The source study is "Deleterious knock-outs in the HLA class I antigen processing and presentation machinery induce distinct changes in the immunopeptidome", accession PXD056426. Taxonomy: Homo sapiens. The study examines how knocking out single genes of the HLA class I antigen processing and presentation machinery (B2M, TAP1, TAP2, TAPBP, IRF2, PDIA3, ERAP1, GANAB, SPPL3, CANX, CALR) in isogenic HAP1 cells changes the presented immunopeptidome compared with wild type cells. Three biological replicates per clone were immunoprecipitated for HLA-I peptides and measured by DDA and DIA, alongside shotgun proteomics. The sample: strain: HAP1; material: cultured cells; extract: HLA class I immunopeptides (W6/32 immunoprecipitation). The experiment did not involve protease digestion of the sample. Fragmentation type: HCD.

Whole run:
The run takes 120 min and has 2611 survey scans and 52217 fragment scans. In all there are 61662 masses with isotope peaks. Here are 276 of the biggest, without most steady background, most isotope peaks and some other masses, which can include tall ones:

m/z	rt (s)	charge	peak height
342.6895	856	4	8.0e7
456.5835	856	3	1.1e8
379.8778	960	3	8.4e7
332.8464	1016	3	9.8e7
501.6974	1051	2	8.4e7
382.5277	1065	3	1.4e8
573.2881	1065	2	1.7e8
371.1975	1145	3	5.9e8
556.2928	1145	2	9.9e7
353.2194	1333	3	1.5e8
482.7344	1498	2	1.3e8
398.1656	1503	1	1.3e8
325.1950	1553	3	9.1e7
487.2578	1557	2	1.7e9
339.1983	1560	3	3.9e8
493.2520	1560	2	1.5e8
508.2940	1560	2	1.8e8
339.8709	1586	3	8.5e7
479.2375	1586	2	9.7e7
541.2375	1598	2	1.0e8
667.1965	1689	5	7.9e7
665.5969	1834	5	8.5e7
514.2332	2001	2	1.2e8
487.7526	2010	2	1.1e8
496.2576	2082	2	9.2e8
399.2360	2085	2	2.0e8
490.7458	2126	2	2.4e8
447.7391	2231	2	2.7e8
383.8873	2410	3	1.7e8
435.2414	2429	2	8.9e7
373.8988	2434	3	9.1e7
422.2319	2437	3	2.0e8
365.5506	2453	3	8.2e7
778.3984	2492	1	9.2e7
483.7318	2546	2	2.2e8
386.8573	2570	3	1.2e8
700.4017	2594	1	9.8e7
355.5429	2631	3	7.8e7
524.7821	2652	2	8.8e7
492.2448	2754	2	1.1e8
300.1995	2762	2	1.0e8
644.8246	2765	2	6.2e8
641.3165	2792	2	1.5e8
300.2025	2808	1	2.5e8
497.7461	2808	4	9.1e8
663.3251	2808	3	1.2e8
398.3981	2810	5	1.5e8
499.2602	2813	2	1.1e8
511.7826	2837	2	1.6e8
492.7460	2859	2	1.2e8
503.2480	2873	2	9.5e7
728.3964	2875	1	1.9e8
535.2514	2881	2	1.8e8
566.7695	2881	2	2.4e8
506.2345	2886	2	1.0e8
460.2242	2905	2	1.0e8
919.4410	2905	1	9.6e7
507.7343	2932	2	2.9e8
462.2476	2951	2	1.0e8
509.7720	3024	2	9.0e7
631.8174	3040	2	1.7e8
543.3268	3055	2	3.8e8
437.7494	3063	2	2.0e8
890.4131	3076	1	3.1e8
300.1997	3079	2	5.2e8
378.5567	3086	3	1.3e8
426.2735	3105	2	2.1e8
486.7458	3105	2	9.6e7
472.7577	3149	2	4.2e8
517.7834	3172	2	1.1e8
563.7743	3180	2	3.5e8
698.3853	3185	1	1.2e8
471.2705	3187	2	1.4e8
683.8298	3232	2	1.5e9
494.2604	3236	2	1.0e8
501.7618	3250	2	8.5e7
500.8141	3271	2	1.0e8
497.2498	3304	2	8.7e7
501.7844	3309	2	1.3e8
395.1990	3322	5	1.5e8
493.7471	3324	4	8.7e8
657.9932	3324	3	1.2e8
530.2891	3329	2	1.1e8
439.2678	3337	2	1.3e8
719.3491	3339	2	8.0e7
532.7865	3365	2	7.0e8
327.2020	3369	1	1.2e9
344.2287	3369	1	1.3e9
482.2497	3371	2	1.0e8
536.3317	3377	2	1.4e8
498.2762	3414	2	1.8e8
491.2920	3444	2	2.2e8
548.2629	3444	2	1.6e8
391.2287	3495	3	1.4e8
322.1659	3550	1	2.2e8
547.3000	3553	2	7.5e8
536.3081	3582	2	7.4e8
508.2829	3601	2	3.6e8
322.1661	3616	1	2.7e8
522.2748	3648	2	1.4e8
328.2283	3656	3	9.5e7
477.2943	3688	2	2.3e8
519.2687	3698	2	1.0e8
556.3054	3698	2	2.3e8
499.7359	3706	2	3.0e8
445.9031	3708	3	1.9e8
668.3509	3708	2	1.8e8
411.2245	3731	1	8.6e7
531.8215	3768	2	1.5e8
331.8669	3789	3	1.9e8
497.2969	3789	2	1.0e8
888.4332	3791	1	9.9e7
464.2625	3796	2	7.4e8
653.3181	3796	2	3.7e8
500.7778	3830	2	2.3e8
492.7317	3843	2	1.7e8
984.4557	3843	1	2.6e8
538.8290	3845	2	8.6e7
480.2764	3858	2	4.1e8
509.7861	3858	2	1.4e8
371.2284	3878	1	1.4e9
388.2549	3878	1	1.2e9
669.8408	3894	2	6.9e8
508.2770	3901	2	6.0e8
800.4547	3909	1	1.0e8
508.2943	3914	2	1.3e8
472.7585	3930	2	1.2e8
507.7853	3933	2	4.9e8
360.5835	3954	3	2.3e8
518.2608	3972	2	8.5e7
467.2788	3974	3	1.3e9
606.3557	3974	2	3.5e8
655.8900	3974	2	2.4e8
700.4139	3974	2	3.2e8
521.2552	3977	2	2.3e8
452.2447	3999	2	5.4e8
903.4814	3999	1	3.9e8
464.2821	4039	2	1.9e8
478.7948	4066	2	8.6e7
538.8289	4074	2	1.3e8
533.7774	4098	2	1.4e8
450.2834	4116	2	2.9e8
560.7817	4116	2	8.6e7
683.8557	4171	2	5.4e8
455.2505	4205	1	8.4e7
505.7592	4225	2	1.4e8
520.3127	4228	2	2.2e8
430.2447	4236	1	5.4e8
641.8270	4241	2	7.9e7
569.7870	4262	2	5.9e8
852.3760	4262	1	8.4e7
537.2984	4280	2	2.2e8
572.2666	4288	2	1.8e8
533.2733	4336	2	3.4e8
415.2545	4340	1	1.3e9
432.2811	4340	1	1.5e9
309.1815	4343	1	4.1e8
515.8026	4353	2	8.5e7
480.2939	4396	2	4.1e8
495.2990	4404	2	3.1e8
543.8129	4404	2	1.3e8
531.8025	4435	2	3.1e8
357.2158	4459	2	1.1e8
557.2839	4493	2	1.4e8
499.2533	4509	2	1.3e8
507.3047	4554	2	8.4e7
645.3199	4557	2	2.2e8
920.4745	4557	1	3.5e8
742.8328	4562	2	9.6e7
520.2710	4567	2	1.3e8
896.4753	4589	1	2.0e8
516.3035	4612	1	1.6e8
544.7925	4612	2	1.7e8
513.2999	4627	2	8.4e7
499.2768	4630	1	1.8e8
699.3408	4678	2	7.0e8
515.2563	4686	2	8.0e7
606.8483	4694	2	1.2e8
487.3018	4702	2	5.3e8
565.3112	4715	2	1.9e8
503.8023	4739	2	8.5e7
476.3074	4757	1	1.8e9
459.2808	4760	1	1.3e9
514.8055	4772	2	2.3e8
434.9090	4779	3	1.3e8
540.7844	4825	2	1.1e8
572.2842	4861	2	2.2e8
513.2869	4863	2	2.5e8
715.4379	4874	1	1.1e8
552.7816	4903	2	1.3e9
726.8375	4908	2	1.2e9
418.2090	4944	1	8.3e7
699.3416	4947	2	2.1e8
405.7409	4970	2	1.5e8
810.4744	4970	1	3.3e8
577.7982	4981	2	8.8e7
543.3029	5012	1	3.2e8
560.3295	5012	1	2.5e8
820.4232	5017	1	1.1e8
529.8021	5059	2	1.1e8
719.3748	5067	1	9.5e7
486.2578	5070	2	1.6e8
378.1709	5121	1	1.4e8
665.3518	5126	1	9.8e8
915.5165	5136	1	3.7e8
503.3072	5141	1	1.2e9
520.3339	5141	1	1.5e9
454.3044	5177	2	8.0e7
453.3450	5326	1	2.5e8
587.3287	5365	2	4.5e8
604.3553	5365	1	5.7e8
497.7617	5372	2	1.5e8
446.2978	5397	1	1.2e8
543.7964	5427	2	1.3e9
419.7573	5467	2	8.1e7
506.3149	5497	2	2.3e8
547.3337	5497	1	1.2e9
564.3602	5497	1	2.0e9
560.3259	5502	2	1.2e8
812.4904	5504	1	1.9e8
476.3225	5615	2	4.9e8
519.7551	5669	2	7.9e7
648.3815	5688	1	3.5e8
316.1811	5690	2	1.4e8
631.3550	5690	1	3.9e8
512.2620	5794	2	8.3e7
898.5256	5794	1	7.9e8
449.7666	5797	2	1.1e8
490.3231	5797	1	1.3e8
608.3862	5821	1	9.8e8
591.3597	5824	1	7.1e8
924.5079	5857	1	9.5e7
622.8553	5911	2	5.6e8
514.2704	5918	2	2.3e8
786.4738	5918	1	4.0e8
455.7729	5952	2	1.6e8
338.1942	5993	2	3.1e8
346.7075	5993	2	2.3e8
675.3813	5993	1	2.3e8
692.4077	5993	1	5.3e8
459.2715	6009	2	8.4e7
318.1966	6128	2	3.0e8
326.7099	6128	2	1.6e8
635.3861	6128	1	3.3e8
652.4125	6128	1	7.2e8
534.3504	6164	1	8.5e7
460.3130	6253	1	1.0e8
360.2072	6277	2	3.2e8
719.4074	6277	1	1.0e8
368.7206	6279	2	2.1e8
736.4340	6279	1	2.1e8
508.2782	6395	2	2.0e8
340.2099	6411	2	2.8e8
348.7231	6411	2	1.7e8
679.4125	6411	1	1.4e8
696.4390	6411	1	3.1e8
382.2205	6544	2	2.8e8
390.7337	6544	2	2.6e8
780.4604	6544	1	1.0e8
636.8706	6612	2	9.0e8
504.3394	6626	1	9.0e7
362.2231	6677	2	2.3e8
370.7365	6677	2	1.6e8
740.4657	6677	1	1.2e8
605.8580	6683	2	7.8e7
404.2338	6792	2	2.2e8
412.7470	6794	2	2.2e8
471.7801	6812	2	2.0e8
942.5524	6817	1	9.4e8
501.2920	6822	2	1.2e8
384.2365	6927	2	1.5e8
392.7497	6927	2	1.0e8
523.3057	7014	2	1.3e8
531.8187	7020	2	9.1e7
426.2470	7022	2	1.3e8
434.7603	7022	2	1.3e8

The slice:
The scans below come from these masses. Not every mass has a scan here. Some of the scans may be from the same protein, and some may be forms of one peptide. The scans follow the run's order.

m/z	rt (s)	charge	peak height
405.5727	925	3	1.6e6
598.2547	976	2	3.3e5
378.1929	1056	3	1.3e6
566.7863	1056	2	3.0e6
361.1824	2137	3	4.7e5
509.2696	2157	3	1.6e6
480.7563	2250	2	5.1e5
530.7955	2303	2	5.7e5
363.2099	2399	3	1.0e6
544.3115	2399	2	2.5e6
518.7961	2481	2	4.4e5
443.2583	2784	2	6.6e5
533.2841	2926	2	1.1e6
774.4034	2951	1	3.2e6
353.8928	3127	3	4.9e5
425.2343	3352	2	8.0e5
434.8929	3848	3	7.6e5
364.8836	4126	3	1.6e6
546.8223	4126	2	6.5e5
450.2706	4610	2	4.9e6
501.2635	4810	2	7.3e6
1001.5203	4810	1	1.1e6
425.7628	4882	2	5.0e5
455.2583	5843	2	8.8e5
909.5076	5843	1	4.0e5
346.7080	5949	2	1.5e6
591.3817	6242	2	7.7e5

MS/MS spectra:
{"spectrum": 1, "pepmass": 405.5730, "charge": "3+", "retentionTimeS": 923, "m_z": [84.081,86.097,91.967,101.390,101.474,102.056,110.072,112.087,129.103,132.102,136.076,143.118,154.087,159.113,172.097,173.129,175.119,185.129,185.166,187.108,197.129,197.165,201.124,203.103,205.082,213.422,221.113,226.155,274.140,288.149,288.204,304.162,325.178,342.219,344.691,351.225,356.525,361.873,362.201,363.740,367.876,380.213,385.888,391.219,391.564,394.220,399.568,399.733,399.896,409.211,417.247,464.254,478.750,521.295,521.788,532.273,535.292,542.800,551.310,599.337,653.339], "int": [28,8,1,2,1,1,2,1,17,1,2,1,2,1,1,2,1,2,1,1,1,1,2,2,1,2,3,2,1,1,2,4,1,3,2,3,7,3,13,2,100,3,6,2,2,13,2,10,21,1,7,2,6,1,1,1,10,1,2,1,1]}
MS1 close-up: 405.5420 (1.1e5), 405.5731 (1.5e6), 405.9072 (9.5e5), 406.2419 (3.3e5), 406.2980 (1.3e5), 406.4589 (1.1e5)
Explained peaks:
y(1) +L	132.10
y(2) +R	288.20
y(3) +E	417.25
y(4) +D	532.27
y(5)^2+ +R	344.69
y(6)^2+ +E	409.21
y(7)^3+ +R	325.18
b(5)^2+	342.22
b(6)^2+ +D	399.73
b(7)^2+ +E	464.25
y(7)-17^2+	478.75
y(8)-17^2+	535.29
b(6)-17^2+	391.22
prec-18^3+	399.57
prec-17^3+	399.90
imm K-17	84.08
imm L/I	86.10
imm E	102.06
imm R-17	112.09
Best candidate: KLRERDERL (near certain)
From: Msx2-interacting protein (SPEN, Q96T58)

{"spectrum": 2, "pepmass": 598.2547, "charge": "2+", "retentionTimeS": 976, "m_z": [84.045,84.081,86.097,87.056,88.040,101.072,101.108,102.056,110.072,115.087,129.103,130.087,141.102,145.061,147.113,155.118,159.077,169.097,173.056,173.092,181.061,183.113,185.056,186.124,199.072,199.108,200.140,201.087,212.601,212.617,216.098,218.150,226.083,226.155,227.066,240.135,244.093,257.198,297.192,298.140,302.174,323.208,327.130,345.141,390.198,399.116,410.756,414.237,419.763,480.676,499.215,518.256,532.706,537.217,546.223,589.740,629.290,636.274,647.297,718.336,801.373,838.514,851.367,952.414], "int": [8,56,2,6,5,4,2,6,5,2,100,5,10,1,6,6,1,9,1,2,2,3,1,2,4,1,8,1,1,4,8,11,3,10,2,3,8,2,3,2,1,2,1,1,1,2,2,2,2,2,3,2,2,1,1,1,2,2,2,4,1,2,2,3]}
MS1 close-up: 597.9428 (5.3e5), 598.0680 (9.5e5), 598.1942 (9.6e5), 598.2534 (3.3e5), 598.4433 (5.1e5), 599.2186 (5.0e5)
Explained peaks:
y(4)	499.22
y(5) +H	636.27
y(7) +SQ	851.37
y(8) +T	952.41
b(2) +NE	244.09
b(3) +T	345.14
b(9)^2+	532.71
b(2)-18	226.08
b(2)-17	227.07
b(3)-18	327.13
a(1)	87.06
a(2)	216.10
prec-17^2+	589.74
imm E-18	84.05
imm L/I	86.10
imm D	88.04
imm Q	101.07
imm E	102.06
imm H	110.07
Best candidate: NETSQHHDDL (very likely)
From: Vimentin (VIM, P08670)

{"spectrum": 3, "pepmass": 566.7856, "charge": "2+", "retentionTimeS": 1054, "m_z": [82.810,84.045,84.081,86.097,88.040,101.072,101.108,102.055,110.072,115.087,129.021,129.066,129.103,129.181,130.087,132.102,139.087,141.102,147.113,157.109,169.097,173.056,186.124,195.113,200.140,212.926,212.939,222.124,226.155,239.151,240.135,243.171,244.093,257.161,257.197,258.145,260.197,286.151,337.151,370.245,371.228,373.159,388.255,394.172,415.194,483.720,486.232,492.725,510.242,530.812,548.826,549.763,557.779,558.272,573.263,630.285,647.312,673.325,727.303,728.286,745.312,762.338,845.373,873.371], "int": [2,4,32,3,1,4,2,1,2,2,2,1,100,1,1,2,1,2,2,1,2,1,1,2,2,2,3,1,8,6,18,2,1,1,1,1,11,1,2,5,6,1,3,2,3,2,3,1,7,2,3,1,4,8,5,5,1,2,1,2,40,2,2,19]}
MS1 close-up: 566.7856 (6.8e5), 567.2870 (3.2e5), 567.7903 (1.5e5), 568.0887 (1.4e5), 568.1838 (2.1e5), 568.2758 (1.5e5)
Explained peaks:
y(1) +L	132.10
y(2) +K	260.20
y(3) +Q	388.26
b(2) +RE	286.15
b(3) +E	415.19
b(4) +A	486.23
b(5) +S	573.26
b(6) +G	630.29
b(7) +D	745.31
b(7)^2+	373.16
b(8) +Q	873.37
y(2)-17	243.17
y(3)-18	370.25
y(3)-17	371.23
b(7)-18	727.30
b(7)-17	728.29
b(9)-17^2+	492.73
a(8)	845.37
prec-18^2+	557.78
prec-17^2+	558.27
imm E-18	84.05
imm K-17	84.08
imm L/I	86.10
imm D	88.04
imm Q	101.07
imm K	101.11
imm E	102.06
Best candidate: REEASGDQKL (near certain)
From: RE1-silencing transcription factor (REST, Q13127)

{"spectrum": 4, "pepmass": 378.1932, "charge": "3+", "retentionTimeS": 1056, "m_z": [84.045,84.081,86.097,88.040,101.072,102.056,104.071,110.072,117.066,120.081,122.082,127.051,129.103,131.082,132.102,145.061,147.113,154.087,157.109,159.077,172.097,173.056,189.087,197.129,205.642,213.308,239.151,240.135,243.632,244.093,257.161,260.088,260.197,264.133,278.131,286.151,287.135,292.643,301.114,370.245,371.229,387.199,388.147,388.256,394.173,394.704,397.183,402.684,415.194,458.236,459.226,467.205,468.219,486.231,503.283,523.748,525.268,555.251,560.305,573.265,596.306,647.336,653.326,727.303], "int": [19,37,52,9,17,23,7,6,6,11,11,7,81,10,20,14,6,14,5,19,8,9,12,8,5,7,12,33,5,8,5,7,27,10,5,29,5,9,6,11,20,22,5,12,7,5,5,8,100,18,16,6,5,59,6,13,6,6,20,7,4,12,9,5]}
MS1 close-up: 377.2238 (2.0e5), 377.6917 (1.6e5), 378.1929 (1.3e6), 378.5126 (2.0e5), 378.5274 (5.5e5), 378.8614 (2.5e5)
The same neutral mass as scan 3, in a different charge state and at about the same time. Shared peaks include that scan's b(2), b(3), b(4), b(5), y(1), y(2) and y(3).
Explained peaks:
y(1) +L	132.10
y(2) +K	260.20
y(3) +Q	388.26
y(4) +D	503.28
y(5) +G	560.31
y(6) +S	647.34
b(2) +RE	286.15
b(3) +E	415.19
b(4) +A	486.23
b(5) +S	573.27
b(5)^2+	287.14
y(3)-18	370.25
y(3)-17	371.23
y(4)-17^2+	243.63
b(3)-18	397.18
b(4)-18	468.22
b(5)-18	555.25
b(5)-18^2+	278.13
b(7)-18	727.30
a(3)	387.20
a(4)	458.24
internal SG-28	117.07
internal SG-18	127.05
internal AS-28	131.08
internal SG	145.06
internal AS	159.08
internal GD	173.06
internal DQ	244.09
internal QK	257.16
internal SGD	260.09
internal GDQ	301.11
internal SGDQ	388.15
imm E-18	84.05
imm K-17	84.08
imm L/I	86.10
imm D	88.04
imm Q	101.07
imm E	102.06
Best candidate: REEASGDQKL (near certain)
From: RE1-silencing transcription factor (REST, Q13127)

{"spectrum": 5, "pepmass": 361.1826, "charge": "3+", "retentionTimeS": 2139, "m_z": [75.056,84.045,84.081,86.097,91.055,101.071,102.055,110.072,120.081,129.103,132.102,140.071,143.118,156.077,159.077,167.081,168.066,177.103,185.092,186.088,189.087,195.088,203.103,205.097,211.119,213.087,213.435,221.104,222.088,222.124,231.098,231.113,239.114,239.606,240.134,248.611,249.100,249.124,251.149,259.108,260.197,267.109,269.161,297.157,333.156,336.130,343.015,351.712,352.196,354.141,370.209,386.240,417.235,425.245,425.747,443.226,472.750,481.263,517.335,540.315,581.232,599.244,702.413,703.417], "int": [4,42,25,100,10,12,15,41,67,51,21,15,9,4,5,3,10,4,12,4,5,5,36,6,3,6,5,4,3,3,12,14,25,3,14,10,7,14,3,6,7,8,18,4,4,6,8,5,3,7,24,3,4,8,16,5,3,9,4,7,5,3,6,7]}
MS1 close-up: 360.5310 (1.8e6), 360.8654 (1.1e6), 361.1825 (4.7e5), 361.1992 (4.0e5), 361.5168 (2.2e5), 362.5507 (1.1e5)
Explained peaks:
y(1) +L	132.10
y(2) +H	269.16
y(3) +T	370.21
y(5) +GI	540.32
b(3) +SEH	354.14
b(6) +STG	599.24
y(2)-18	251.15
y(3)-18	352.20
b(3)-18	336.13
b(6)-18	581.23
a(2)	189.09
imm E-18	84.05
imm L/I	86.10
imm E	102.06
imm H	110.07
Best candidate: SEHSTGITHL (near certain)
From: F-box/LRR-repeat protein 5 (FBXL5, Q9UKA1)

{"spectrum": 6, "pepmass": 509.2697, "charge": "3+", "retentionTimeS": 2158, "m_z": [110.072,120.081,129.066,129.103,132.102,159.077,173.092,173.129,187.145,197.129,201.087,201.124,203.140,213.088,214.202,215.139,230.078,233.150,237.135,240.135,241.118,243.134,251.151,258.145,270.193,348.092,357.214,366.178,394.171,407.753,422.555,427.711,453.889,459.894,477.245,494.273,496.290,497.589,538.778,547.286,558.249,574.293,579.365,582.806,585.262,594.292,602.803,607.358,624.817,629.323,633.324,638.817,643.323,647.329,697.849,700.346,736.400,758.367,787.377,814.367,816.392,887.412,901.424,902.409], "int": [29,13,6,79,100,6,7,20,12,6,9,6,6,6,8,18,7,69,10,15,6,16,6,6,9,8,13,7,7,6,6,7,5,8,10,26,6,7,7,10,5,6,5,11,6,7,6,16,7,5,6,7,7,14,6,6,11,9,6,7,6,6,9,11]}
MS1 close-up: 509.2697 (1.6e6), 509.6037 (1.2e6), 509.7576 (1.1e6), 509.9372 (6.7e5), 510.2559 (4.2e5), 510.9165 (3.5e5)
Explained peaks:
y(1) +L	132.10
y(2) +T	233.15
b(2) +KE	258.15
b(3) +V	357.21
b(4) +H	494.27
b(5) +I	607.36
b(6) +E	736.40
b(9)^2+ +KND	547.29
b(10)^2+ +A	582.81
b(11)^2+ +E	647.33
b(12)^2+ +T	697.85
y(2)-18	215.14
y(8)-18	901.42
y(8)-17	902.41
b(2)-18	240.14
b(2)-17	241.12
b(4)-17	477.25
b(9)-17^2+	538.78
b(10)-17^2+	574.29
b(11)-17^2+	638.82
a(5)	579.37
internal AE-28	173.09
internal AE	201.09
internal ND	230.08
internal VH	237.14
internal IE	243.13
internal HI	251.15
internal EVH	366.18
imm H	110.07
Best candidate: KEVHIEKNDAETL (near certain)
From: Condensin complex subunit 3 (NCAPG, Q9BPX3)

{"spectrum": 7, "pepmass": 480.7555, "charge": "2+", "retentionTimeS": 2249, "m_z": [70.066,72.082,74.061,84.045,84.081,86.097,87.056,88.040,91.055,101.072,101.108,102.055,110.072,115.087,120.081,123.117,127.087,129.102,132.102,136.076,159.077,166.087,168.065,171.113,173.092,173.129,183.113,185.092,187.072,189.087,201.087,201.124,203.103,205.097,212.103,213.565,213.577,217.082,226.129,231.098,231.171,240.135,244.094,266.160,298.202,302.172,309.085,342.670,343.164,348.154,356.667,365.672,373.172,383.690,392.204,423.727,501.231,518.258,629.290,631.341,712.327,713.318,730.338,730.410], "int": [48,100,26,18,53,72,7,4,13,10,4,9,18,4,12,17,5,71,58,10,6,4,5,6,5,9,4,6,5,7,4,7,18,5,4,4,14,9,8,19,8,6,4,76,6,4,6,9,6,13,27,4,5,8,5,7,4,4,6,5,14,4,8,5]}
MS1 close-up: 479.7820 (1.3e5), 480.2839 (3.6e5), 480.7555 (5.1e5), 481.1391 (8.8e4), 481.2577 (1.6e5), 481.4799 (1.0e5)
Explained peaks:
y(1) +L	132.10
y(2) +V	231.17
b(3) +KED	373.17
b(4) +Q	501.23
b(5) +Q	629.29
b(6) +T	730.34
b(6)^2+	365.67
b(2)-18	240.14
b(6)-18	712.33
b(6)-18^2+	356.67
a(1)	101.11
imm V	72.08
imm T	74.06
imm E-18	84.05
imm K-17	84.08
imm L/I	86.10
imm D	88.04
imm Q	101.07
imm E	102.06
Best candidate: KEDQQTVL (near certain)
From: Nucleolar protein 10 (NOL10, Q9BSC4)

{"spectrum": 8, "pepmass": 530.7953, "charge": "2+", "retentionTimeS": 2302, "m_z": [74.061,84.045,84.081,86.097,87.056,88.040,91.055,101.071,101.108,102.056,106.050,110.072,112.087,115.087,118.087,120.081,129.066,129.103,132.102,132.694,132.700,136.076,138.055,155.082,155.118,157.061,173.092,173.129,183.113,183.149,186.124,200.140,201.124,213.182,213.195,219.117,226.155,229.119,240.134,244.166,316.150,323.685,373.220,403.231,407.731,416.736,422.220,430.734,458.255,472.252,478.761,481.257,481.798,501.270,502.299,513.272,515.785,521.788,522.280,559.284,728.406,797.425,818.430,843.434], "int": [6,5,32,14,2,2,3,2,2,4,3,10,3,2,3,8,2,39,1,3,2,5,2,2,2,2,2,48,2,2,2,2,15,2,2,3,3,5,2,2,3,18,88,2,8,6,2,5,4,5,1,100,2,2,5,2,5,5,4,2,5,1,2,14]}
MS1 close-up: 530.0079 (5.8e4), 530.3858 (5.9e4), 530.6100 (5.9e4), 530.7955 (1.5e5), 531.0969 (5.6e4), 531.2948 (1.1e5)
Explained peaks:
y(1) +V	118.09
y(3) +RE	403.23
y(4) +V	502.30
y(6)^2+ +SR	373.22
y(7)^2+ +D	430.73
b(2) +SL	201.12
b(3) +D	316.15
b(5) +SR	559.28
b(7)^2+ +VR	407.73
b(8)^2+ +E	472.25
y(2)-18	229.12
y(6)-17	728.41
y(7)-17	843.43
y(7)-17^2+	422.22
y(8)-17^2+	478.76
b(2)-18	183.11
b(7)-17	797.43
a(2)	173.13
prec-18^2+	521.79
prec-17^2+	522.28
imm E-18	84.05
imm L/I	86.10
imm D	88.04
imm E	102.06
imm R-17	112.09
Best candidate: SLDSRVREV (near certain)
From: Regulator of G-protein signaling 17 (RGS17, Q9UGC6) (or a close relative)

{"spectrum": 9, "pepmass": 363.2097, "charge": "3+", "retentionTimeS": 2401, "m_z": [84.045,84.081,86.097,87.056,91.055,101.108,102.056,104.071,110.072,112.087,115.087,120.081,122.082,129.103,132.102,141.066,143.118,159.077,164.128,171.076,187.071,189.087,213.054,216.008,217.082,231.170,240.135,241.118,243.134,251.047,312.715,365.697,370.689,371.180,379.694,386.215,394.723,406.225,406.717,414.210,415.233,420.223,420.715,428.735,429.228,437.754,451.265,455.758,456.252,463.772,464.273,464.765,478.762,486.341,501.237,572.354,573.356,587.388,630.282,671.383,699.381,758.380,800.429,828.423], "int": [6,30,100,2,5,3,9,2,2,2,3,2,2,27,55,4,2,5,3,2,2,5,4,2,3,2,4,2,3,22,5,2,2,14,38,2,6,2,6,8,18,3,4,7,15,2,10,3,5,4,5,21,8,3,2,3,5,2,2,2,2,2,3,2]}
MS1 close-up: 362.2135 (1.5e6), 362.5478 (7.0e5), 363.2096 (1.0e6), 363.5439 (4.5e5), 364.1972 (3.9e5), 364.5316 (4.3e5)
Explained peaks:
y(1) +L	132.10
y(2) +V	231.17
y(4) +RV	486.34
y(5) +T	587.39
b(6)	758.38
b(6)^2+	379.69
b(7)^2+ +V	429.23
b(8)^2+ +V	478.76
b(2)-18	240.14
b(2)-17	241.12
b(6)-18^2+	370.69
b(6)-17^2+	371.18
b(7)-18^2+	420.22
b(7)-17^2+	420.72
a(1)	101.11
imm E-18	84.05
imm K-17	84.08
imm L/I	86.10
imm N	87.06
imm E	102.06
imm R-17	112.09
Best candidate: KENETRVVL (near certain)
From: Integrin alpha-IIb (ITGA2B, P08514)

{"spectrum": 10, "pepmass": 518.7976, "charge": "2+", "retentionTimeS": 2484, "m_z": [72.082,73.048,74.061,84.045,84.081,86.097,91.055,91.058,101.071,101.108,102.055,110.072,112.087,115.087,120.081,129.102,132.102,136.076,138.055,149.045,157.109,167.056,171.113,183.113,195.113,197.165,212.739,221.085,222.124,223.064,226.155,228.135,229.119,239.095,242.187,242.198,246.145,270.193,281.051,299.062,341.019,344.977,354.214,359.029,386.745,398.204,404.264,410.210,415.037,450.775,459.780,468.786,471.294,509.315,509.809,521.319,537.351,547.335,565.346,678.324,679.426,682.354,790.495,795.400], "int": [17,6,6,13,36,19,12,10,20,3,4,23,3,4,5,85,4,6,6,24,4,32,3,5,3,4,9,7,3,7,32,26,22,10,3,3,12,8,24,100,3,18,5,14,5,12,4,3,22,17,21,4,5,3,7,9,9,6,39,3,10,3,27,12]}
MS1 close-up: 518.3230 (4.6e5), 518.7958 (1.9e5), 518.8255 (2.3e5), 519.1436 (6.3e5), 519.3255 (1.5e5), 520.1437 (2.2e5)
Explained peaks:
y(7)	795.40
y(7)^2+	398.20
b(2) +KL	242.19
a(1)	101.11
imm V	72.08
imm T	74.06
imm E-18	84.05
imm K-17	84.08
imm L/I	86.10
imm E	102.06
imm H	110.07
Best candidate: KLPTEVNHV (long shot)
From: Msx2-interacting protein (SPEN, Q96T58), if the peptide is right

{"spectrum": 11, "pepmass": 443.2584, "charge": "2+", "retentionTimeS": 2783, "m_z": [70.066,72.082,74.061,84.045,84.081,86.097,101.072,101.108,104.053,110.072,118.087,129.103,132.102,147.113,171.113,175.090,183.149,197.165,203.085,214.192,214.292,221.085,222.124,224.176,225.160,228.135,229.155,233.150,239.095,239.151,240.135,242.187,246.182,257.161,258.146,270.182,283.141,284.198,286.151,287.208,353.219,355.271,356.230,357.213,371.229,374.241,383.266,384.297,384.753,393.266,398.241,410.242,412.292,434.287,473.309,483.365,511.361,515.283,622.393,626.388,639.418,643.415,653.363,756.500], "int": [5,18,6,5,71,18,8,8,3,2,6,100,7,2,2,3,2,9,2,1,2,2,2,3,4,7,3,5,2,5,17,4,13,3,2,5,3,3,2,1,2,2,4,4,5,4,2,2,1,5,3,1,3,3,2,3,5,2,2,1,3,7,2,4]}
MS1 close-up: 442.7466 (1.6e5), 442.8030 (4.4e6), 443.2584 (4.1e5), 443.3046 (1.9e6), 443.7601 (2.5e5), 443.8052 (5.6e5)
Explained peaks:
y(1) +L	132.10
y(2) +T	233.15
y(5) +PGQ	515.28
b(2) +KE	258.15
b(3) +L	371.23
b(6) +PGQ	653.36
b(2)-18	240.14
b(3)-18	353.22
a(1)	101.11
imm P	70.07
imm T	74.06
imm E-18	84.05
imm K-17	84.08
imm L/I	86.10
imm Q	101.07
Best candidate: KELPGQTL (very likely)
From: Protein scribble homolog (SCRIB, Q14160)

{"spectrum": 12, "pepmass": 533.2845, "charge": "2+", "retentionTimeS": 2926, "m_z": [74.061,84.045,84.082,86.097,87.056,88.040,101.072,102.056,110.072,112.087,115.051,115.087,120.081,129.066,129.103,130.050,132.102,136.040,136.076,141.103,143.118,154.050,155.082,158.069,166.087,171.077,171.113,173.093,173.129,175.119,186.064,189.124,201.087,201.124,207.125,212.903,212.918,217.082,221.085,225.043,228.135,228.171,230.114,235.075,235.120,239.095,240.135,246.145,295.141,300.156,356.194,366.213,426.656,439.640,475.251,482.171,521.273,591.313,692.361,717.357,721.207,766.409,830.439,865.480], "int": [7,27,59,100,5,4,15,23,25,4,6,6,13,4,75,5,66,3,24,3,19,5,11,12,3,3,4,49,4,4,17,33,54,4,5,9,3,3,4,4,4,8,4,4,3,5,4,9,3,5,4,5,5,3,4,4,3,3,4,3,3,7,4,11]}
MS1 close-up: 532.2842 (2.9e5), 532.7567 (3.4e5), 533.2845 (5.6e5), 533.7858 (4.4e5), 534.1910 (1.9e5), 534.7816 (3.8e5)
Explained peaks:
y(1) +L	132.10
y(2) +G	189.12
y(3) +G	246.15
y(5) +TQ	475.25
y(7) +KY	766.41
y(8) +V	865.48
b(2) +AE	201.09
b(3) +V	300.16
b(5) +KY	591.31
b(6) +T	692.36
y(2)-18	171.11
y(3)-18	228.14
y(4)-18	356.19
a(2)	173.09
internal GG-28	87.06
internal GG	115.05
internal VK	228.17
internal TQ	230.11
internal KYTQ	521.27
imm T	74.06
imm E-18	84.05
imm K-17	84.08
imm L/I	86.10
imm Q	101.07
imm E	102.06
imm Y	136.08
Best candidate: AEVKYTQGGL (near certain)
From: ER membrane protein complex subunit 2 (EMC2, Q15006)

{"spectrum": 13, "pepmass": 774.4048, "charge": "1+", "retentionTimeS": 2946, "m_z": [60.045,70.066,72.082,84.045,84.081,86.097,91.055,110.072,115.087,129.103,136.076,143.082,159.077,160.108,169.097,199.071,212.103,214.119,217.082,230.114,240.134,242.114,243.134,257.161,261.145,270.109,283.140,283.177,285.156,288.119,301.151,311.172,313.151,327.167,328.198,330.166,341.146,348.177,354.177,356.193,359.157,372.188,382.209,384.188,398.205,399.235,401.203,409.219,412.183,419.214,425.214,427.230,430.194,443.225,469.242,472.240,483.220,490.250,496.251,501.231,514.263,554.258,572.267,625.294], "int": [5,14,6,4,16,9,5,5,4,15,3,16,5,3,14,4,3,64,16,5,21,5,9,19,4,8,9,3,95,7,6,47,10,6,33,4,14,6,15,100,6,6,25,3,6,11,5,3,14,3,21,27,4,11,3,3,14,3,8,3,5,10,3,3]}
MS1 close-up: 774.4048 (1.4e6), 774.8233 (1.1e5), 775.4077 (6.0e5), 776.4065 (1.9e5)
Explained peaks:
y(2) +EL	261.15
y(3) +S	348.18
y(4) +A	419.21
y(5) +A	490.25
b(2) +AA	143.08
b(3) +A	214.12
b(4) +A	285.16
b(5) +A	356.19
b(6) +A	427.23
b(7) +S	514.26
y(2)-18	243.13
y(3)-18	330.17
y(4)-18	401.20
y(5)-18	472.24
b(6)-18	409.22
b(7)-18	496.25
b(8)-18	625.29
a(2)	115.09
a(4)	257.16
a(5)	328.20
a(6)	399.24
internal AS	159.08
internal SE-18	199.07
internal AAS-18	212.10
internal SE	217.08
internal AAS	230.11
internal ASE-18	270.11
internal ASE	288.12
internal AAAS	301.15
internal AASE	359.16
imm S	60.05
imm E-18	84.05
imm L/I	86.10
Best candidate: AAAAAASEL (near certain)
From: THAP domain-containing protein 11 (THAP11, Q96EK4)

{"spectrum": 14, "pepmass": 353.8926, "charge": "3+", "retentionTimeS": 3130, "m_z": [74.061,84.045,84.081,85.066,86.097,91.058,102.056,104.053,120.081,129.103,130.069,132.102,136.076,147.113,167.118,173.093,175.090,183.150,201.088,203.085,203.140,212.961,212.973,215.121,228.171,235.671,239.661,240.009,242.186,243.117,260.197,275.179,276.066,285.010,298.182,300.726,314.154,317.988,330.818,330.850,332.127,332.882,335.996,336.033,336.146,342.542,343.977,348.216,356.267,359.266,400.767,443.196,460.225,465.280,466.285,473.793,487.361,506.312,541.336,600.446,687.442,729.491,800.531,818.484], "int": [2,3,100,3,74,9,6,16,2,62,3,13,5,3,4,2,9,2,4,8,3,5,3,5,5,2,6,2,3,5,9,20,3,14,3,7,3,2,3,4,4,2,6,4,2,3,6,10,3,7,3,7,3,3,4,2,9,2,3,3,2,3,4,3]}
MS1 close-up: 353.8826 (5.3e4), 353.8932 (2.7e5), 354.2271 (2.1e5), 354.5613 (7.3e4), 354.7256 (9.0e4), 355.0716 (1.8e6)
Explained peaks:
y(1) +L	132.10
y(2) +K	260.20
y(3) +V	359.27
y(4) +K	487.36
y(5) +I	600.45
y(5)^2+	300.73
y(6) +E	729.49
y(7) +A	800.53
y(7)^2+	400.77
y(8)^2+ +M	466.29
b(4)	460.23
y(2)-18	242.19
y(4)-17^2+	235.67
b(2)-17	243.12
b(3)-17	314.15
b(4)-17	443.20
prec-17^3+	348.22
internal MAE	332.13
internal KVK	356.27
imm E-18	84.05
imm K-17	84.08
imm L/I	86.10
imm E	102.06
imm M	104.05
Best candidate: KMAEIKVKL (near certain)
From: Condensin complex subunit 3 (NCAPG, Q9BPX3)

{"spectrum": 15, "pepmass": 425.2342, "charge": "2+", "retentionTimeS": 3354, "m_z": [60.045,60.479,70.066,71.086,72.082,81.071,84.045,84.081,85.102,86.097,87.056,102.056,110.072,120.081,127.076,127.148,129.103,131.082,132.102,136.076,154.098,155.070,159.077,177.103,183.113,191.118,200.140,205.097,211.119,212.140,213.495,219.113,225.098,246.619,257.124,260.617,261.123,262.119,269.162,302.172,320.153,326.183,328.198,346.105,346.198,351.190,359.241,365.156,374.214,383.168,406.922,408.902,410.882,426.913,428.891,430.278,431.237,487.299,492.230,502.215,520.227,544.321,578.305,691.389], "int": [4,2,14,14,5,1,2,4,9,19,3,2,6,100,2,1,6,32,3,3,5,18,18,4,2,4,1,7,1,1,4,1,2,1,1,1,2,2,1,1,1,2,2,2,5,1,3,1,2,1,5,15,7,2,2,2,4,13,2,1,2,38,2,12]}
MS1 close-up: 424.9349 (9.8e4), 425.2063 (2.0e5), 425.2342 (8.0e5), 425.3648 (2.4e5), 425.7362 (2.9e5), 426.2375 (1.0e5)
Explained peaks:
y(1) +L	132.10
y(3) +AR	359.24
y(4) +A	430.28
y(5) +G	487.30
y(6) +G	544.32
y(7) +F	691.39
y(7)^2+	346.20
b(2) +SA	159.08
a(1)	60.05
a(2)	131.08
internal FG-28	177.10
internal AF-28	191.12
internal FG	205.10
internal AF	219.11
internal GGAA	257.12
internal FGG	262.12
imm L/I	86.10
imm F	120.08
Best candidate: SAFGGAARL (near certain)
From: BLOC-2 complex member HPS6 (HPS6, Q86YV9)

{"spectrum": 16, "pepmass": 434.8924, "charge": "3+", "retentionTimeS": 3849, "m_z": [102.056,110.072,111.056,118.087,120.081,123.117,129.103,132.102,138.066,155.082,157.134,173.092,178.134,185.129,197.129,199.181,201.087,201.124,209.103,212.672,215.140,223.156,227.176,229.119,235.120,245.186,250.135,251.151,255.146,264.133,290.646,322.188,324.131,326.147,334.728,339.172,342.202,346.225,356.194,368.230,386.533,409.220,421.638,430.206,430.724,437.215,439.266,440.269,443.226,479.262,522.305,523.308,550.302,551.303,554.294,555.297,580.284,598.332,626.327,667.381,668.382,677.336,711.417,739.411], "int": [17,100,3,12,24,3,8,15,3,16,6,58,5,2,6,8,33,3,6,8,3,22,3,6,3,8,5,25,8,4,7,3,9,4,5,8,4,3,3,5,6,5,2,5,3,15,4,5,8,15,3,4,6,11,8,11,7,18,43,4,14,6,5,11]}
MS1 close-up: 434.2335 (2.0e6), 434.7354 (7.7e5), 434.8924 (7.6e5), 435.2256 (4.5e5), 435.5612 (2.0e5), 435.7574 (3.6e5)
Explained peaks:
y(1) +V	118.09
y(2) +H	255.15
y(3) +T	356.19
y(4) +S	443.23
y(5) +H	580.28
y(5)^2+	290.65
y(6) +P	677.34
y(6)^2+	339.17
b(2) +HL	251.15
b(4) +LD	479.26
b(5) +F	626.33
b(7)^2+ +PH	430.72
b(3)-18	346.23
a(2)	223.16
a(5)	598.33
internal LL-28	199.18
internal LD-28	201.12
internal LL	227.18
internal LD	229.12
internal PH	235.12
internal HST	326.15
internal LLD	342.20
imm H	110.07
imm F	120.08
Best candidate: HLLDFPHSTHV (near certain)
From: Homeodomain-interacting protein kinase 2 (HIPK2, Q9H2X6)

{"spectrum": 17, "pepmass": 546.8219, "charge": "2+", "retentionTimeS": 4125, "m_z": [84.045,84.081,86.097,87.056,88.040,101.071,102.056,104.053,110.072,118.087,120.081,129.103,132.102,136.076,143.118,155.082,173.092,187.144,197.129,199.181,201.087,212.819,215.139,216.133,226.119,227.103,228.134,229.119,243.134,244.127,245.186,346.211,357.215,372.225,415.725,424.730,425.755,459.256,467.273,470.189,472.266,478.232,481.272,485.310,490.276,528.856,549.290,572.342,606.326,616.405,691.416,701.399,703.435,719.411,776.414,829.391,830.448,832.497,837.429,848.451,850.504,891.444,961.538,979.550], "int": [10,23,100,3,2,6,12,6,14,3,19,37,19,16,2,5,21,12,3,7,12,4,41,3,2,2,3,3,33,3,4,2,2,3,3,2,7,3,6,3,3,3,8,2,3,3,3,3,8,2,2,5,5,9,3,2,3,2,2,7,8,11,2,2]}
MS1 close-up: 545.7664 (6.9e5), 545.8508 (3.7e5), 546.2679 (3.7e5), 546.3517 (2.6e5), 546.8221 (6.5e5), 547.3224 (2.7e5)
Explained peaks:
y(1) +L	132.10
y(2) +I	245.19
y(5) +KDK	616.41
y(6) +S	703.44
y(7) +F	850.50
y(7)^2+	425.76
y(8) +E	979.55
y(8)^2+	490.28
b(2) +LE	243.13
b(7)	848.45
b(7)^2+	424.73
b(8) +I	961.54
b(8)^2+	481.27
y(7)-18	832.50
b(7)-18	830.45
b(7)-18^2+	415.73
b(8)-18^2+	472.27
a(2)	215.14
internal SK	216.13
internal KD	244.13
internal DKI	357.22
internal KDK	372.23
internal SKDK	459.26
internal FSKD	478.23
internal KDKI	485.31
imm E-18	84.05
imm K-17	84.08
imm L/I	86.10
imm D	88.04
imm E	102.06
imm F	120.08
Best candidate: LEFSKDKIL (near certain)
From: ATP-dependent zinc metalloprotease YME1L1 (YME1L1, Q96TA2)

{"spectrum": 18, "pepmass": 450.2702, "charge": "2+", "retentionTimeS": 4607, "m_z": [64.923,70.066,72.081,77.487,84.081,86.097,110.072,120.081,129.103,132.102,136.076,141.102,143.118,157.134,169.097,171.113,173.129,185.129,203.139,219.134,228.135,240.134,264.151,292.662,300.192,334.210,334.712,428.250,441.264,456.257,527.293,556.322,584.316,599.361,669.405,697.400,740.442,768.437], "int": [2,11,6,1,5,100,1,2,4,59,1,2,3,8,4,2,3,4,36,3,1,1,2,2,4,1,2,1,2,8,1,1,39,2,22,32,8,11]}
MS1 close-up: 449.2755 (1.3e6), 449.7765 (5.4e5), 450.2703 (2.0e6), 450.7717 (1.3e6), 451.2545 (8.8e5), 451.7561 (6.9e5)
Explained peaks:
y(1) +L	132.10
y(2) +A	203.14
b(4)	456.26
b(5) +A	527.29
b(5)^2+	264.15
b(6) +G	584.32
b(6)^2+	292.66
b(7) +L	697.40
b(8) +A	768.44
y(2)-18	185.13
a(6)	556.32
a(7)	669.41
a(8)	740.44
prec-18^2+	441.26
internal GL-28	143.12
internal GL	171.11
imm L/I	86.10
Best candidate: RALDAGLAL (very likely)
From: BLOC-2 complex member HPS6 (HPS6, Q86YV9)

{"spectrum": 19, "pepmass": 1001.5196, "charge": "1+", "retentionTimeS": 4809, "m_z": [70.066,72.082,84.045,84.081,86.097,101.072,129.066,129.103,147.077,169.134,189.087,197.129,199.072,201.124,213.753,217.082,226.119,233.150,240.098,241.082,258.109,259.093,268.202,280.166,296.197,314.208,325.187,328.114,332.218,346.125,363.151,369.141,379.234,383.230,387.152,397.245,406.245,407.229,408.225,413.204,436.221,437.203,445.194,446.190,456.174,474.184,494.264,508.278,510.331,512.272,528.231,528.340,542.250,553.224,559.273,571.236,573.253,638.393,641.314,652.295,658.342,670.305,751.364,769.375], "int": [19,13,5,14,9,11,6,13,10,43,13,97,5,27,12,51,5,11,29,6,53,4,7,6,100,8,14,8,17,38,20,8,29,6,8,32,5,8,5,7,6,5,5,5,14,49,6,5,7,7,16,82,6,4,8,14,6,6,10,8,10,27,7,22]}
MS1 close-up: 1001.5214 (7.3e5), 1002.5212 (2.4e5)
Explained peaks:
y(2) +TL	233.15
y(3) +V	332.22
y(5) +PV	528.34
b(2) +SE	217.08
b(3) +E	346.13
b(4) +Q	474.18
b(5) +P	571.24
b(6) +V	670.31
b(7) +V	769.38
y(3)-18	314.21
y(5)-18	510.33
y(6)-18	638.39
b(4)-18	456.17
b(5)-18	553.22
b(6)-18	652.30
b(7)-18	751.36
a(2)	189.09
a(4)	446.19
internal PVV	296.20
internal QPV	325.19
internal EEQ-18	369.14
internal EEQ	387.15
internal PVVT	397.25
imm P	70.07
imm V	72.08
imm E-18	84.05
imm L/I	86.10
imm Q	101.07
Best candidate: SEEQPVVTL (near certain)
From: Nuclear autoantigenic sperm protein (NASP, P49321)

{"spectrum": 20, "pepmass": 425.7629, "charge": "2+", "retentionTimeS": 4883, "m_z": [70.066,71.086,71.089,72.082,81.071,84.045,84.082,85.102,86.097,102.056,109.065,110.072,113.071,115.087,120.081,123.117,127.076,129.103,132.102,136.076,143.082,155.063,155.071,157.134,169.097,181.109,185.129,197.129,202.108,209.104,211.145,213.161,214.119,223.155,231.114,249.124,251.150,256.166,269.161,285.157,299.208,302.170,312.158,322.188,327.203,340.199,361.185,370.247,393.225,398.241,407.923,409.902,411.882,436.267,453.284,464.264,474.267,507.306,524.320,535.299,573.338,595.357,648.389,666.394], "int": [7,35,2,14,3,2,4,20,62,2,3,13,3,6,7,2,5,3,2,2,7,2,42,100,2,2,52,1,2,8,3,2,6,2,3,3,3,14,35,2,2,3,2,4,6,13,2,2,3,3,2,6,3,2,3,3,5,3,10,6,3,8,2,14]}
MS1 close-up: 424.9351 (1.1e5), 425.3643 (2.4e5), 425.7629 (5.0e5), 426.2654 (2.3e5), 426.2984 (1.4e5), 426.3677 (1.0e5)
Explained peaks:
y(1) +I	132.10
y(2) +H	269.16
y(3) +A	340.20
y(4) +L	453.28
y(5) +A	524.32
y(6) +A	595.36
y(7) +A	666.39
b(2) +AL	185.13
b(3) +A	256.17
b(4) +A	327.20
b(5) +A	398.24
y(2)-18	251.15
y(3)-18	322.19
a(2)	157.13
a(4)	299.21
a(5)	370.25
internal AA-28	115.09
internal AA	143.08
internal AH-28	181.11
internal AH	209.10
internal AAA	214.12
internal ALAH	393.23
imm L/I	86.10
imm H	110.07
Best candidate: ALAAALAHI (near certain)
From: Nucleolar RNA helicase 2 (DDX21, Q9NR30) (or a close relative)

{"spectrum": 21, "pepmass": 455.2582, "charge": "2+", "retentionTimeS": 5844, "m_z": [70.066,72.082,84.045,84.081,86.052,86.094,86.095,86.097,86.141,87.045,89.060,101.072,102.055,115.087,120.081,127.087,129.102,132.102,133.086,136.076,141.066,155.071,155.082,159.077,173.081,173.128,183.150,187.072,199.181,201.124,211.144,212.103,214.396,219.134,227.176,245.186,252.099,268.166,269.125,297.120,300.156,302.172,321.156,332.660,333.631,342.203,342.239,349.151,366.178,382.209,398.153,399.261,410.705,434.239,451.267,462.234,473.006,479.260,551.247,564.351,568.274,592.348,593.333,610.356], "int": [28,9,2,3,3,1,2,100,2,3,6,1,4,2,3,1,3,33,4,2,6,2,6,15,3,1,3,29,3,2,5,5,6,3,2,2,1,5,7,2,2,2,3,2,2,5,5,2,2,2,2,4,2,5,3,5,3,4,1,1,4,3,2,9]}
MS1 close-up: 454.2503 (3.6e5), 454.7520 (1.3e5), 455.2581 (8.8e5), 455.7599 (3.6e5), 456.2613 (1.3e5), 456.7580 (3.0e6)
Explained peaks:
y(1) +L	132.10
y(2) +L	245.19
y(3) +P	342.24
y(4) +G	399.26
y(6) +PN	610.36
b(2) +GE	187.07
b(3) +L	300.16
b(6) +PNG	568.27
y(2)-18	227.18
y(6)-17	593.33
b(6)-17	551.25
a(2)	159.08
internal GP-28	127.09
internal GP	155.08
internal LP-28	183.15
internal LP	211.14
internal PN	212.10
internal GPL	268.17
internal PNG	269.13
internal PNGP	366.18
internal LPNG	382.21
internal PNGPL	479.26
imm P	70.07
imm E-18	84.05
imm L/I	86.10
imm E	102.06
Best candidate: GELPNGPLL (near certain)
From: Tubby-related protein 4 (TULP4, Q9NRJ4)

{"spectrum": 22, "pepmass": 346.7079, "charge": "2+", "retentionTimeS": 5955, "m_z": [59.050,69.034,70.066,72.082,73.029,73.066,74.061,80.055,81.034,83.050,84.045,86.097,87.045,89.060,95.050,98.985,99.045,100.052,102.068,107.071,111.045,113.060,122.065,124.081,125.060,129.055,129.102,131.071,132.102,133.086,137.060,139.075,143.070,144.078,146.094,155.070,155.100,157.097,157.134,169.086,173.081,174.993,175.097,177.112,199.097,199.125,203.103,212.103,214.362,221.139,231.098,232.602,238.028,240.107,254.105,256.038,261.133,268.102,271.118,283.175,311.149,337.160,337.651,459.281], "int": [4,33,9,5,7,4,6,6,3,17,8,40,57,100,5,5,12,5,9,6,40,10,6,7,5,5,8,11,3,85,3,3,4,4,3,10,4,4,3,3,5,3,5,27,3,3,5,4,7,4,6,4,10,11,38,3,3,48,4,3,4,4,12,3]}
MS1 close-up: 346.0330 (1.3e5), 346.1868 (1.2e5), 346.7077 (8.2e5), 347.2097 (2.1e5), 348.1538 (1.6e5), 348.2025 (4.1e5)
Explained peaks: none made
Best candidate: no peptide assigned

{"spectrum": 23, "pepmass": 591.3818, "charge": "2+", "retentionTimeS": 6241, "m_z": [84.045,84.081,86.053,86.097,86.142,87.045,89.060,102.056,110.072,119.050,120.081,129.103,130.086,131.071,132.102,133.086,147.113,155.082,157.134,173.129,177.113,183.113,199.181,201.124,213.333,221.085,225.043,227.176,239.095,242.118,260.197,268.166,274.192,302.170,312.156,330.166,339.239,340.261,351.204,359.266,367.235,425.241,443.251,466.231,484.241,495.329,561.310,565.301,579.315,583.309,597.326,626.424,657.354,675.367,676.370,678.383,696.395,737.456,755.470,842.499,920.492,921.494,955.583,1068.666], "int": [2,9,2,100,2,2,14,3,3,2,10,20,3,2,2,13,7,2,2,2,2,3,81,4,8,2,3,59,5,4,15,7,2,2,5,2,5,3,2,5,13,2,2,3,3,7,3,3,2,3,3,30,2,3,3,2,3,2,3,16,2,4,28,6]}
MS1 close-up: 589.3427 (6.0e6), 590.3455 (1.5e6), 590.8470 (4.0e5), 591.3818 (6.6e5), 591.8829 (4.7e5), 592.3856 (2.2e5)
Explained peaks:
y(1) +L	132.10
y(2) +K	260.20
y(3) +V	359.27
y(6) +PGL	626.42
y(7) +E	755.47
y(8) +S	842.50
y(9) +L	955.58
y(10) +L	1068.67
b(2) +IL	227.18
b(3) +L	340.26
y(7)-18	737.46
a(2)	199.18
internal PG	155.08
internal LS-28	173.13
internal LS-18	183.11
internal LS	201.12
internal PGL	268.17
internal LSE-18	312.16
internal LSE	330.17
internal PGLV	367.24
internal LLSE	443.25
internal PGLVK	495.33
imm E-18	84.05
imm K-17	84.08
imm L/I	86.10
imm E	102.06
Best candidate: ILLSEPGLVKL (near certain)
From: Serine/threonine-protein kinase TAO2 (TAOK2, Q9UL54)

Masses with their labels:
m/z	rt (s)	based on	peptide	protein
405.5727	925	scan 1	KLRERDERL	SPEN
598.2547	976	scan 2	NETSQHHDDL	VIM
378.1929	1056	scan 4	REEASGDQKL	REST
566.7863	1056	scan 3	REEASGDQKL	REST
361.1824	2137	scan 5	SEHSTGITHL	FBXL5
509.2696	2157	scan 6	KEVHIEKNDAETL	NCAPG
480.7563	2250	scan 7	KEDQQTVL	NOL10
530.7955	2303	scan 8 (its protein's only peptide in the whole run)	SLDSRVREV	RGS17 (or a close relative) (rests on one peptide)
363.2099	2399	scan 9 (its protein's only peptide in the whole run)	KENETRVVL	ITGA2B (rests on one peptide)
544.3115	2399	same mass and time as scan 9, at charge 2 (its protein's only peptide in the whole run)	KENETRVVL	ITGA2B (rests on one peptide)
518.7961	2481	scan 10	KLPTEVNHV (only a guess)	SPEN, if the peptide is right
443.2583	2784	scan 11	KELPGQTL	SCRIB
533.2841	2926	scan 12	AEVKYTQGGL	EMC2
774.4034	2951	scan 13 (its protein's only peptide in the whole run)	AAAAAASEL	THAP11 (rests on one peptide)
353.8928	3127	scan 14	KMAEIKVKL	NCAPG
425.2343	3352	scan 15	SAFGGAARL	HPS6
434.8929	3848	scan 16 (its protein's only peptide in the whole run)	HLLDFPHSTHV	HIPK2 (rests on one peptide)
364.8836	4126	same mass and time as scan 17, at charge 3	LEFSKDKIL	YME1L1
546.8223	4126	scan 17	LEFSKDKIL	YME1L1
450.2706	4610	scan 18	RALDAGLAL	HPS6
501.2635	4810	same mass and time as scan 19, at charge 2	SEEQPVVTL	NASP
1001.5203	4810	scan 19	SEEQPVVTL	NASP
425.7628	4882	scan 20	ALAAALAHI	DDX21 (or a close relative)
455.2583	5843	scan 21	GELPNGPLL	TULP4
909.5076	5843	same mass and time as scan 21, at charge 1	GELPNGPLL	TULP4
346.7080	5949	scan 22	not assigned	-
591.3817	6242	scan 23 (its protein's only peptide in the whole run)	ILLSEPGLVKL	TAOK2 (rests on one peptide)

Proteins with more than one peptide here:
- Scans 6 and 14: 2 peptides of Condensin complex subunit 3 (NCAPG, Q9BPX3). These scans cover residues 491-499 and 545-557 of its 1015 residues.
- Scans 15 and 18: 2 peptides of BLOC-2 complex member HPS6 (HPS6, Q86YV9). These scans cover residues 14-22 and 651-659 of its 775 residues.